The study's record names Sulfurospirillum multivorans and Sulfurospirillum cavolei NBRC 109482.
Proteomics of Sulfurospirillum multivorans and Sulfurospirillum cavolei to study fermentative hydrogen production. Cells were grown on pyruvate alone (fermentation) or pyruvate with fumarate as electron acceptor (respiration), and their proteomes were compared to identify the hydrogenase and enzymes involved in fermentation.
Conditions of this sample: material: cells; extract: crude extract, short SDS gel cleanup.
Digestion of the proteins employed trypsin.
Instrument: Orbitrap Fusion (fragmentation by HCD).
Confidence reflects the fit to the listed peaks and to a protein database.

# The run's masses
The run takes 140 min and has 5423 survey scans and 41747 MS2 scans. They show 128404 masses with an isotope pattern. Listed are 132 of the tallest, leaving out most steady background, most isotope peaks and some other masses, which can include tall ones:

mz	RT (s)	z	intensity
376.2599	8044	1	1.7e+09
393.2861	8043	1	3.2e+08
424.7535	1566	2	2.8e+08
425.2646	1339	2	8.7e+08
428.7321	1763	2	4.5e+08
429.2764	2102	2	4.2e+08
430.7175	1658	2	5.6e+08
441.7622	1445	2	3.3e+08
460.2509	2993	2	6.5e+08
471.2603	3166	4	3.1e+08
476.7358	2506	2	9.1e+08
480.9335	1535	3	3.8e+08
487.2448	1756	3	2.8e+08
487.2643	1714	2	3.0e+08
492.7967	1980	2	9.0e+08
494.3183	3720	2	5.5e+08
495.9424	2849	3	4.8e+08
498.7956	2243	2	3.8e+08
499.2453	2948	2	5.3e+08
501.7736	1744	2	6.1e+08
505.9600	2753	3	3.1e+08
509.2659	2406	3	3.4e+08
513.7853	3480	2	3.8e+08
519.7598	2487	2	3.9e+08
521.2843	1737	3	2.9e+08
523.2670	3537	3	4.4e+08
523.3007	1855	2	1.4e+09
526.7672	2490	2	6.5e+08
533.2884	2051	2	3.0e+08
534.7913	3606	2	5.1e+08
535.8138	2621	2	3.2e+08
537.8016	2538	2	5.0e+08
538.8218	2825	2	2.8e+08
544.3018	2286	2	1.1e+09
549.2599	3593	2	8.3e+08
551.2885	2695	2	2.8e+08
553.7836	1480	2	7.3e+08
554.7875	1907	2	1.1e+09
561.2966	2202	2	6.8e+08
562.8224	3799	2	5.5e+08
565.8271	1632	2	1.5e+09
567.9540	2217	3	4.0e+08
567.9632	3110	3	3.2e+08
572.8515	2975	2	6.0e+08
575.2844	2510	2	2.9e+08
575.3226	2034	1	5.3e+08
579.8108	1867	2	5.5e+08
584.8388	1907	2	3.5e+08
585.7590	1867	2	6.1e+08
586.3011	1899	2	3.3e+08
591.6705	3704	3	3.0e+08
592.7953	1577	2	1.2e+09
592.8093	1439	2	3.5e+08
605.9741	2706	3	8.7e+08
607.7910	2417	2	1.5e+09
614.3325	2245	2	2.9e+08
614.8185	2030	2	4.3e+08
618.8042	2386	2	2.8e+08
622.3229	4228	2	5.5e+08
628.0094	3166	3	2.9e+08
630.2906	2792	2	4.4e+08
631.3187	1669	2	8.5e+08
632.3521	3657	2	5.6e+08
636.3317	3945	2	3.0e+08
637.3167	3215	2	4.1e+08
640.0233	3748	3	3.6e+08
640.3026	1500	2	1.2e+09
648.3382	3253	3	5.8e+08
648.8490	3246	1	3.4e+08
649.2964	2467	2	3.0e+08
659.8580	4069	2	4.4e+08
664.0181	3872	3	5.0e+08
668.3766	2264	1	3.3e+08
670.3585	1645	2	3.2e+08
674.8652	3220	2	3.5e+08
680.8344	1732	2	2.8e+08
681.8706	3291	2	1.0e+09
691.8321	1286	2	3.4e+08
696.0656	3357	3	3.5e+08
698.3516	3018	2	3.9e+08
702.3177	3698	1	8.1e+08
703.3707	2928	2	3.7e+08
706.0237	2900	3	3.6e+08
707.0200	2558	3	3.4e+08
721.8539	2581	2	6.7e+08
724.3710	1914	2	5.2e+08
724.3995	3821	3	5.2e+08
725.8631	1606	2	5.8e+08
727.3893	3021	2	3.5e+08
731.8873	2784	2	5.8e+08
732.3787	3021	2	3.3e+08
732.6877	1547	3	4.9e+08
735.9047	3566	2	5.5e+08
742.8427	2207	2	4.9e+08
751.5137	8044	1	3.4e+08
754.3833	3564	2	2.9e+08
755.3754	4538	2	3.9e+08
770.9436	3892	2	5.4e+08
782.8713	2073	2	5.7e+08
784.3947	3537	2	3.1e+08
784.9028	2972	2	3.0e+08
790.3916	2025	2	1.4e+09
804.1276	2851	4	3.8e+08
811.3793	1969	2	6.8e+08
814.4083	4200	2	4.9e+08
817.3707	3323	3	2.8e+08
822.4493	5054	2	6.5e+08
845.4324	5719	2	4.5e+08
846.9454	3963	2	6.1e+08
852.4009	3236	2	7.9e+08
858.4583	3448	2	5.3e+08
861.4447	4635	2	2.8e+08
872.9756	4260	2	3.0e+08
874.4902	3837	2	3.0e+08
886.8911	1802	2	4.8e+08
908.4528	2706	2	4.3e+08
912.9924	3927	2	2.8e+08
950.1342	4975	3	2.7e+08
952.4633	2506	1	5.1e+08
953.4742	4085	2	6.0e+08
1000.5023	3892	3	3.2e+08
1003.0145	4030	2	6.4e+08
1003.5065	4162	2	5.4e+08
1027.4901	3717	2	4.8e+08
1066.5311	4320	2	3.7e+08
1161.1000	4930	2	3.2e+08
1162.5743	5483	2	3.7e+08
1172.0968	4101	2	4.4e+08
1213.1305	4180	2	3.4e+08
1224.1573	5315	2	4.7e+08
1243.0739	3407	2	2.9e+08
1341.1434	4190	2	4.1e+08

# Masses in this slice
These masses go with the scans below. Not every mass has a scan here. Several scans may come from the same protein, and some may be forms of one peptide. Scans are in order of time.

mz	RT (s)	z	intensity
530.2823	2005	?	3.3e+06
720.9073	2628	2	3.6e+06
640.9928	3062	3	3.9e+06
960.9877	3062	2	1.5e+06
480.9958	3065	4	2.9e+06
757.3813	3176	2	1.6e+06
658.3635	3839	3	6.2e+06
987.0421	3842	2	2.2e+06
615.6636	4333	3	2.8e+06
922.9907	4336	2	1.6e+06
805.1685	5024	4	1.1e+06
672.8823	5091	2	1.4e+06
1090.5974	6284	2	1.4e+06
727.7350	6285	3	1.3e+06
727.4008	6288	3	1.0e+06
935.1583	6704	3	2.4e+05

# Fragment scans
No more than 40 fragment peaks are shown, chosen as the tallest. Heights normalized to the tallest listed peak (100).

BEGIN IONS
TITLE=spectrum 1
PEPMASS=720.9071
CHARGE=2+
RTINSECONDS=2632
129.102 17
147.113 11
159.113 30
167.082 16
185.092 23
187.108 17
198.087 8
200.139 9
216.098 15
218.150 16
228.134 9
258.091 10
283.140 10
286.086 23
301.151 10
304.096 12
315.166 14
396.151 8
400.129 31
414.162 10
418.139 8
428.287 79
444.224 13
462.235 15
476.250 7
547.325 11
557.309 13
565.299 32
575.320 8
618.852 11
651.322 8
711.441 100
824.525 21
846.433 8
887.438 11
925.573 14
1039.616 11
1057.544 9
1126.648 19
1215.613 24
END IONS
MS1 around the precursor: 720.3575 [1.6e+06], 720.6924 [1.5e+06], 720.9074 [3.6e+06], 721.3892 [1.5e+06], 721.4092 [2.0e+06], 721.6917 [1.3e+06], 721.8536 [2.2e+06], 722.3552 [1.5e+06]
ID: SVQSNTLPSVPIAK
Est. probability: 99%
Close rivals: nothing close
Protein: Response regulator receiver domain protein (SMUL_2706, A0AA86E3M0)
Peak assignments:
| m/z | ion |
|---|---|
| 129.102 | y1-H2O |
| 147.113 | y1 |
| 159.113 | a2 |
| 167.082 | internal-PS-H2O |
| 185.092 | internal-PS |
| 187.108 | b2 |
| 198.087 | internal-QS-H2O |
| 200.139 | y2-H2O |
| 216.098 | internal-QS |
| 218.150 | y2 |
| 228.134 | internal-VQ |
| 315.166 | b3 |
| 428.287 | y4 |
| 618.852 | y12-H2O++ |
| 711.441 | y7 |
| 824.525 | y8 |
| 925.573 | y9 |
| 1039.616 | y10 |
| 1126.648 | y11 |

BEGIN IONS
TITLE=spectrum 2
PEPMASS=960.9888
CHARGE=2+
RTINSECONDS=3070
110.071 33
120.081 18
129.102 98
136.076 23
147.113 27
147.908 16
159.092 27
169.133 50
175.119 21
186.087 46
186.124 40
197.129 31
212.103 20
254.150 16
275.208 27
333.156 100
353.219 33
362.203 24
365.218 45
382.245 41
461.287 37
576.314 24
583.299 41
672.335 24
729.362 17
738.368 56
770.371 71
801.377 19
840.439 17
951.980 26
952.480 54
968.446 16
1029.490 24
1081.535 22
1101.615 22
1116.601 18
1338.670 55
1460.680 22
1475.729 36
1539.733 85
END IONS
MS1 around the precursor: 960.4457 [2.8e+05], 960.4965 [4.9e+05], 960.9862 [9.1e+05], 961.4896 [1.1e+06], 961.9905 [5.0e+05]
ID: ANFIHGTVLNYDDWKK
Est. probability: 99%
Close rivals: nothing close
Protein: UDP-N-acetylglucosamine 4-epimerase (SMUL_2472, A0AA86AQ39)
Peak assignments:
| m/z | ion |
|---|---|
| 110.071 | immonium H |
| 120.081 | immonium F |
| 129.102 | y1-H2O |
| 136.076 | immonium Y |
| 147.113 | y1 |
| 159.092 | immonium W |
| 186.087 | b2 |
| 275.208 | y2 |
| 333.156 | b3 |
| 461.287 | y3 |
| 576.314 | y4 |
| 583.299 | b5 |
| 729.362 | y12-H2O++ |
| 738.368 | y12++ |
| 840.439 | b8 |
| 951.980 | parent-H2O++ |
| 952.480 | parent-NH3++ |
| 968.446 | y7 |
| 1081.535 | y8 |
| 1338.670 | y11 |
| 1460.680 | b13 |
| 1475.729 | y12 |

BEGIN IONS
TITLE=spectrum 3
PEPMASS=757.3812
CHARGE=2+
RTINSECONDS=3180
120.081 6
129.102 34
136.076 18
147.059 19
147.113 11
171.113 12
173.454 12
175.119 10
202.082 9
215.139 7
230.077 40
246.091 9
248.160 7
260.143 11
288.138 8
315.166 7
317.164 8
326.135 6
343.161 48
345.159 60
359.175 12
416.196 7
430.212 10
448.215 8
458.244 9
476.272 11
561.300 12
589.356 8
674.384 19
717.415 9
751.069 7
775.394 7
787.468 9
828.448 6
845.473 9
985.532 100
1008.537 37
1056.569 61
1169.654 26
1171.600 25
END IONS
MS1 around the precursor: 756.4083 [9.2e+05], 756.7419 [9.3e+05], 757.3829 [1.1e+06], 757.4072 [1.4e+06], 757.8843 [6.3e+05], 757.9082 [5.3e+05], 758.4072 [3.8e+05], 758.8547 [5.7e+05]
ID: NDLYYQQIDLTK
Est. probability: 99%
Close rivals: nothing close
Protein: Response regulator receiver domain protein (SMUL_2706, A0AA86E3M0)
Peak assignments:
| m/z | ion |
|---|---|
| 129.102 | y1-H2O |
| 136.076 | immonium Y |
| 147.113 | y1 |
| 202.082 | a2 |
| 230.077 | b2 |
| 248.160 | y2 |
| 315.166 | a3 |
| 326.135 | b3-NH3 |
| 343.161 | b3 |
| 476.272 | y4 |
| 589.356 | y5 |
| 717.415 | y6 |
| 828.448 | y7-NH3 |
| 845.473 | y7 |
| 1008.537 | y8 |
| 1171.600 | y9 |

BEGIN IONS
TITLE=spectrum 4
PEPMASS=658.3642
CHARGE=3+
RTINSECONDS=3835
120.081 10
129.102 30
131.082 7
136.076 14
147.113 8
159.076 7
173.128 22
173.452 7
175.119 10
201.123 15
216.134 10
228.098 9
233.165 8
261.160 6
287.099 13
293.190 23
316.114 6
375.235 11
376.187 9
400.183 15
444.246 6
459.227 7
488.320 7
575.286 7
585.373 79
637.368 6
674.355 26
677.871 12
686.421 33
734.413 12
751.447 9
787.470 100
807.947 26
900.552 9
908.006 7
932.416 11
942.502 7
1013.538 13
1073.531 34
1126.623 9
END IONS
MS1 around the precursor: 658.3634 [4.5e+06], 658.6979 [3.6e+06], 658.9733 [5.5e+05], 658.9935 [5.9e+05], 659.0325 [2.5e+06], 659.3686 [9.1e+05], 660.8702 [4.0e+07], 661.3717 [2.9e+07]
ID: GTSIFLDILANETHSVKK
Est. probability: 90%
Close rivals: nothing close
Protein: UDP-N-acetylglucosamine 4-epimerase (SMUL_2472, A0AA86AQ39)
Peak assignments:
| m/z | ion |
|---|---|
| 120.081 | immonium F |
| 129.102 | y1-H2O |
| 131.082 | a2 |
| 147.113 | y1 |
| 159.076 | b2 |
| 228.098 | b3-H2O |
| 677.871 | y12++ |
| 734.413 | y13++ |
| 807.947 | y14++ |
| 908.006 | y16++ |
| 942.502 | y8 |
| 1013.538 | y9 |
| 1126.623 | y10 |
Looks chimeric with: SKIDMVIGNDITTPISIR (3+), giving y1 175.119, b2 216.134, y3 375.235, b4 444.246, y4 488.320, b5 575.286, y5 585.373, b6 674.355, y6 686.421, y7 787.470, y8 900.552, b10 1073.531

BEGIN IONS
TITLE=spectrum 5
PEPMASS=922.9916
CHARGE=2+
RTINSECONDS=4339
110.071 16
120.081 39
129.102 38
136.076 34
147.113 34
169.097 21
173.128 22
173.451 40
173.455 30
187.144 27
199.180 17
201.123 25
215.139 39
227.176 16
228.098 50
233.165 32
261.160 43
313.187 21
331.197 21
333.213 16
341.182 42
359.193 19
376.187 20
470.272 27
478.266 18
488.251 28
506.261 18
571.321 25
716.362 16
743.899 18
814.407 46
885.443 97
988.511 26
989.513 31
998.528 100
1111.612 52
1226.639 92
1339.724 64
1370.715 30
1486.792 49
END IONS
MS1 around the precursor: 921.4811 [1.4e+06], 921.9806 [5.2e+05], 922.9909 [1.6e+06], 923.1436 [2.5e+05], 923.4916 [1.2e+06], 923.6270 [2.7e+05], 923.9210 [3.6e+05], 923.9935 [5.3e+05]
Against scan 4, the neutral mass is about 128.10 Da lighter. Shared peaks include scan 4's y1. Shifted by that mass, divided by the ion's charge: that scan's y8 to 814.407 (y7 here), y9 to 885.443 (y8 here), y10 to 998.528 (y9 here), y14++ to 743.899 (y13++ here).
ID: GTSIFLDILANETHSVK
Est. probability: 99%
Close rivals: nothing close
Protein: UDP-N-acetylglucosamine 4-epimerase (SMUL_2472, A0AA86AQ39)
Peak assignments:
| m/z | ion |
|---|---|
| 110.071 | immonium H |
| 120.081 | immonium F |
| 129.102 | y1-H2O |
| 147.113 | y1 |
| 173.128 | internal-SI-CO |
| 199.180 | internal-IL-CO |
| 201.123 | internal-SI |
| 227.176 | internal-IL |
| 228.098 | b3-H2O |
| 233.165 | internal-IF-CO |
| 261.160 | internal-IF |
| 331.197 | a4 |
| 333.213 | y3 |
| 341.182 | b4-H2O |
| 359.193 | b4 |
| 376.187 | internal-FLD |
| 470.272 | y4 |
| 478.266 | a5 |
| 488.251 | b5-H2O |
| 506.261 | b5 |
| 571.321 | y5 |
| 716.362 | b7-H2O |
| 743.899 | y13++ |
| 814.407 | y7 |
| 885.443 | y8 |
| 998.528 | y9 |
| 1111.612 | y10 |
| 1226.639 | y11 |
| 1339.724 | y12 |
| 1486.792 | y13 |

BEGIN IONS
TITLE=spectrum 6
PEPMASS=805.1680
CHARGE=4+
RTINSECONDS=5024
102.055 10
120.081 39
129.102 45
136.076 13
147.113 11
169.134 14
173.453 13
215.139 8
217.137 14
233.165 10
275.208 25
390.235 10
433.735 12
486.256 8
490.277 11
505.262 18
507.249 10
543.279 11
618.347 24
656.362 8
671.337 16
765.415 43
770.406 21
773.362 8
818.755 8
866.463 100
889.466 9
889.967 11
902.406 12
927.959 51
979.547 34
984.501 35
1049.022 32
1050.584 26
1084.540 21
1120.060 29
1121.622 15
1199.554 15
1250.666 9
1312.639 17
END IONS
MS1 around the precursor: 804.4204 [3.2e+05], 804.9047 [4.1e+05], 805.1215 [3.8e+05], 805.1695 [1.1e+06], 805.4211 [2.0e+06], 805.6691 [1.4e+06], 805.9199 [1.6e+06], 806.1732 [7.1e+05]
ID: not identified

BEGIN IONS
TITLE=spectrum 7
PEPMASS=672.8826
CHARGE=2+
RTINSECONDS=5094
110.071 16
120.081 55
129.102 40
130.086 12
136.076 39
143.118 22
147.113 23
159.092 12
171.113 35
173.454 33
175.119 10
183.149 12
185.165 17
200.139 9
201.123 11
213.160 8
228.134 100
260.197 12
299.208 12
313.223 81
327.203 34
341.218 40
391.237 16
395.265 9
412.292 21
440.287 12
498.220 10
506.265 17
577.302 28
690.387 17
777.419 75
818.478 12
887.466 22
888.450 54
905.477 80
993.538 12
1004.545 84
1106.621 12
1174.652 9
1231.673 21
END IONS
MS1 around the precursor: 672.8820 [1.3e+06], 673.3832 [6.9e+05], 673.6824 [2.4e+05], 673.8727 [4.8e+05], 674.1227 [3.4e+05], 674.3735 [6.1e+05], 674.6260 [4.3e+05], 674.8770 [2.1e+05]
ID: LGGLVQSLADMLK
Est. probability: 99%
Close rivals: nothing close
Protein: NADH-quinone oxidoreductase subunit H (nuoH, A0AA86AJP2)
Peak assignments:
| m/z | ion |
|---|---|
| 129.102 | y1-H2O |
| 130.086 | y1-NH3 |
| 143.118 | a2 |
| 147.113 | y1 |
| 171.113 | b2 |
| 185.165 | internal-LV-CO |
| 200.139 | a3 |
| 201.123 | internal-SL |
| 213.160 | internal-LV |
| 228.134 | b3 |
| 260.197 | y2 |
| 313.223 | a4 |
| 327.203 | internal-GGLV |
| 341.218 | b4 |
| 391.237 | y3 |
| 412.292 | a5 |
| 440.287 | b5 |
| 506.265 | y4 |
| 577.302 | y5 |
| 690.387 | y6 |
| 777.419 | y7 |
| 887.466 | y8-H2O |
| 888.450 | y8-NH3 |
| 905.477 | y8 |
| 1004.545 | y9 |
| 1174.652 | y11 |
| 1231.673 | y12 |

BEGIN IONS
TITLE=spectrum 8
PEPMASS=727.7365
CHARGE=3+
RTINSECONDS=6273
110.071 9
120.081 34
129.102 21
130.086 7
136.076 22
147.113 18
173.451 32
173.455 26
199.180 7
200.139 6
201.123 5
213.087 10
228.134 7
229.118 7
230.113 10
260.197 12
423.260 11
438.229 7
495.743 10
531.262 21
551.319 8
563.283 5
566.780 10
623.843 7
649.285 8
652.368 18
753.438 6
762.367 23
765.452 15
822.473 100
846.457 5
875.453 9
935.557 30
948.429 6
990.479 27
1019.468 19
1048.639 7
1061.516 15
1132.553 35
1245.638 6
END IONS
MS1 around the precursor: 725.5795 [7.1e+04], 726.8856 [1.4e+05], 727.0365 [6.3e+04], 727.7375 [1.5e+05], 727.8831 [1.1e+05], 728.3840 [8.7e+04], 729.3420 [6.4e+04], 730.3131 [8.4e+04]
ID: IPSTYEAIDAALLGITQYLK at M+1
Est. probability: 98%
Close rivals: nothing close
Protein: Response regulator receiver domain protein (SMUL_2706, A0AA86E3M0)
Peak assignments:
| m/z | ion |
|---|---|
| 129.102 | y1-H2O |
| 130.086 | y1-NH3 |
| 136.076 | immonium Y |
| 147.113 | y1 |
| 201.123 | internal-ID-CO |
| 229.118 | internal-ID |
| 230.113 | internal-TQ |
| 260.197 | y2 |
| 423.260 | y3 |
| 551.319 | y4 |
| 649.285 | internal-PSTYEA |
| 652.368 | y5 |
| 762.367 | b7 |
| 765.452 | y6 |
| 822.473 | y7 |
| 875.453 | b8 |
| 935.557 | y8 |
| 990.479 | b9 |
| 1048.639 | y9 |
| 1061.516 | b10 |
| 1132.553 | b11 |
| 1245.638 | b12 |

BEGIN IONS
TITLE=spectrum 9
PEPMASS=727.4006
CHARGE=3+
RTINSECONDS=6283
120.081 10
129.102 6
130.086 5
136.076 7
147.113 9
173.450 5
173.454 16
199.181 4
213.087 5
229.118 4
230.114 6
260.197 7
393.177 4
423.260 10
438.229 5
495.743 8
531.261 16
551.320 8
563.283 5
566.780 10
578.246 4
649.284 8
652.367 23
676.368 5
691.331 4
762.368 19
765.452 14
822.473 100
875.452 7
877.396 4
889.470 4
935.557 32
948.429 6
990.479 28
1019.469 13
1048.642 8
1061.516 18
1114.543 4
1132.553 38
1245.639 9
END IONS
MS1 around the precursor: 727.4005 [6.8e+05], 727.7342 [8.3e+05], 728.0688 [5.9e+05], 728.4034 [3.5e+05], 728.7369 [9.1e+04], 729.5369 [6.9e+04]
ID: IPSTYEAIDAALLGITQYLK
Est. probability: 95%
Close rivals: nothing close
Protein: Response regulator receiver domain protein (SMUL_2706, A0AA86E3M0)
Peak assignments:
| m/z | ion |
|---|---|
| 129.102 | y1-H2O |
| 130.086 | y1-NH3 |
| 136.076 | immonium Y |
| 147.113 | y1 |
| 229.118 | internal-ID |
| 230.114 | internal-TQ |
| 260.197 | y2 |
| 393.177 | internal-TQY |
| 423.260 | y3 |
| 551.320 | y4 |
| 578.246 | internal-PSTYE |
| 649.284 | internal-PSTYEA |
| 652.367 | y5 |
| 691.331 | b6 |
| 762.368 | b7 |
| 765.452 | y6 |
| 822.473 | y7 |
| 875.452 | b8 |
| 935.557 | y8 |
| 990.479 | b9 |
| 1048.642 | y9 |
| 1061.516 | b10 |
| 1114.543 | b11-H2O |
| 1132.553 | b11 |
| 1245.639 | b12 |

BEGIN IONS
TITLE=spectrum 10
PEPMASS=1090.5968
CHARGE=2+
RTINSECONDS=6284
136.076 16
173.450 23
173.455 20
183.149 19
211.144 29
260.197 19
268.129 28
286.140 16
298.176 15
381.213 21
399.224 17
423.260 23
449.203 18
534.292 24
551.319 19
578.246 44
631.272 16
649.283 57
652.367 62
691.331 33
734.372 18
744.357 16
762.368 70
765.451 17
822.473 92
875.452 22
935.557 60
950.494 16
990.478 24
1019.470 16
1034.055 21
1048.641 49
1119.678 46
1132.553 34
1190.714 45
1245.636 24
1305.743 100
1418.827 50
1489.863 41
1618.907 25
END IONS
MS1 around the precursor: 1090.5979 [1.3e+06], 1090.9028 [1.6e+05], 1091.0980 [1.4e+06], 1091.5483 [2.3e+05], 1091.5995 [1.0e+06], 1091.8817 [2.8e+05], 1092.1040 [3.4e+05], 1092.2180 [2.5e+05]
The same neutral mass as scan 9, in a different charge state and at about the same time. Recurring here: scan 9's y2, y3, y4, y5, y6, y7, y8 and y9.
ID: IPSTYEAIDAALLGITQYLK
Est. probability: 99%
Close rivals: nothing close
Protein: Response regulator receiver domain protein (SMUL_2706, A0AA86E3M0)
Peak assignments:
| m/z | ion |
|---|---|
| 136.076 | immonium Y |
| 183.149 | a2 |
| 211.144 | b2 |
| 260.197 | y2 |
| 268.129 | internal-PST-H2O |
| 286.140 | internal-PST |
| 298.176 | b3 |
| 381.213 | b4-H2O |
| 399.224 | b4 |
| 423.260 | y3 |
| 449.203 | internal-PSTY |
| 534.292 | y4-NH3 |
| 551.319 | y4 |
| 578.246 | internal-PSTYE |
| 649.283 | internal-PSTYEA |
| 652.367 | y5 |
| 691.331 | b6 |
| 734.372 | a7 |
| 744.357 | b7-H2O |
| 762.368 | b7 |
| 765.451 | y6 |
| 822.473 | y7 |
| 875.452 | b8 |
| 935.557 | y8 |
| 990.478 | b9 |
| 1034.055 | y19++ |
| 1048.641 | y9 |
| 1119.678 | y10 |
| 1132.553 | b11 |
| 1190.714 | y11 |
| 1245.636 | b12 |
| 1305.743 | y12 |
| 1418.827 | y13 |
| 1489.863 | y14 |
| 1618.907 | y15 |

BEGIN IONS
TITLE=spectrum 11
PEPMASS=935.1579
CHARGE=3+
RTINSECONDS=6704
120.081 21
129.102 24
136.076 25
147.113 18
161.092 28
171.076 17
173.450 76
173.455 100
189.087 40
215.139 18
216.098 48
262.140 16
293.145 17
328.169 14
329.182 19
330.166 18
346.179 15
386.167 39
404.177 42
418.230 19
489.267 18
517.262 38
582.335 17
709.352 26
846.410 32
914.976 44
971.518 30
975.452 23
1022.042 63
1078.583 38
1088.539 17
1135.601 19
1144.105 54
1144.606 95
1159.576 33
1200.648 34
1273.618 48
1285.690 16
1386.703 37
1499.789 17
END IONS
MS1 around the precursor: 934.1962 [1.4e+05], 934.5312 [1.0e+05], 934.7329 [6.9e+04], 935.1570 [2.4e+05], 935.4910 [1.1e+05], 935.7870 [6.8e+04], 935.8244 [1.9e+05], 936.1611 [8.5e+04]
ID: TSSQIMLTLSELLLNALEHGSFGVDK
Est. probability: 99%
Close rivals: nothing close
Protein: Response regulator receiver domain protein (SMUL_2706, A0AA86E3M0)
Peak assignments:
| m/z | ion |
|---|---|
| 120.081 | immonium F |
| 129.102 | y1-H2O |
| 147.113 | y1 |
| 161.092 | a2 |
| 171.076 | b2-H2O |
| 189.087 | b2 |
| 215.139 | internal-LT |
| 216.098 | internal-SQ |
| 262.140 | y2 |
| 328.169 | internal-MLT-H2O |
| 329.182 | internal-SQI |
| 330.166 | internal-LSE |
| 346.179 | internal-MLT |
| 386.167 | b4-H2O |
| 404.177 | b4 |
| 418.230 | y4 |
| 489.267 | a5 |
| 517.262 | b5 |
| 709.352 | y7 |
| 846.410 | y8 |
| 914.976 | y17++ |
| 971.518 | y18++ |
| 975.452 | y9 |
| 1022.042 | y19++ |
| 1078.583 | y20++ |
| 1088.539 | y10 |
| 1135.601 | y21-NH3++ |
| 1144.105 | y21++ |
| 1144.606 | y21++ M+1 |
| 1159.576 | y11 |
| 1200.648 | y22++ |
| 1273.618 | y12 |
| 1386.703 | y13 |
| 1499.789 | y14 |

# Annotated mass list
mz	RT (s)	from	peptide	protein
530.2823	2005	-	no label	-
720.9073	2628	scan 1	SVQSNTLPSVPIAK	Response regulator receiver domain protein (A0AA86E3M0)
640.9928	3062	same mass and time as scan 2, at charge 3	ANFIHGTVLNYDDWKK	UDP-N-acetylglucosamine 4-epimerase (A0AA86AQ39)
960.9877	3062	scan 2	ANFIHGTVLNYDDWKK	UDP-N-acetylglucosamine 4-epimerase (A0AA86AQ39)
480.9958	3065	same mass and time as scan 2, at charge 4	ANFIHGTVLNYDDWKK	UDP-N-acetylglucosamine 4-epimerase (A0AA86AQ39)
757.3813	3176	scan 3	NDLYYQQIDLTK	Response regulator receiver domain protein (A0AA86E3M0)
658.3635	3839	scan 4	GTSIFLDILANETHSVKK	UDP-N-acetylglucosamine 4-epimerase (A0AA86AQ39)
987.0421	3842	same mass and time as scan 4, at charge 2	GTSIFLDILANETHSVKK	UDP-N-acetylglucosamine 4-epimerase (A0AA86AQ39)
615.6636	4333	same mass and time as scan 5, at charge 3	GTSIFLDILANETHSVK	UDP-N-acetylglucosamine 4-epimerase (A0AA86AQ39)
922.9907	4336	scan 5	GTSIFLDILANETHSVK	UDP-N-acetylglucosamine 4-epimerase (A0AA86AQ39)
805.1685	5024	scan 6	no label	-
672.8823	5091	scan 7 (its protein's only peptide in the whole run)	LGGLVQSLADMLK	nuoH (rests on one peptide)
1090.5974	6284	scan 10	IPSTYEAIDAALLGITQYLK	Response regulator receiver domain protein (A0AA86E3M0)
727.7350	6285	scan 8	IPSTYEAIDAALLGITQYLK at M+1	Response regulator receiver domain protein (A0AA86E3M0)
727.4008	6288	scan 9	IPSTYEAIDAALLGITQYLK	Response regulator receiver domain protein (A0AA86E3M0)
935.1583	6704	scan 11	TSSQIMLTLSELLLNALEHGSFGVDK	Response regulator receiver domain protein (A0AA86E3M0)

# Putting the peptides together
- Scans 1, 3, 8, 9, 10 and 11: 4 peptides of Response regulator receiver domain protein (SMUL_2706, A0AA86E3M0). These scans cover residues 21-32, 176-189, 259-278 and 286-311 of its 416 residues.
- Scans 2, 4 and 5: 3 peptides of UDP-N-acetylglucosamine 4-epimerase (SMUL_2472, A0AA86AQ39). These scans cover residues 55-70 and 104-121 of its 376 residues.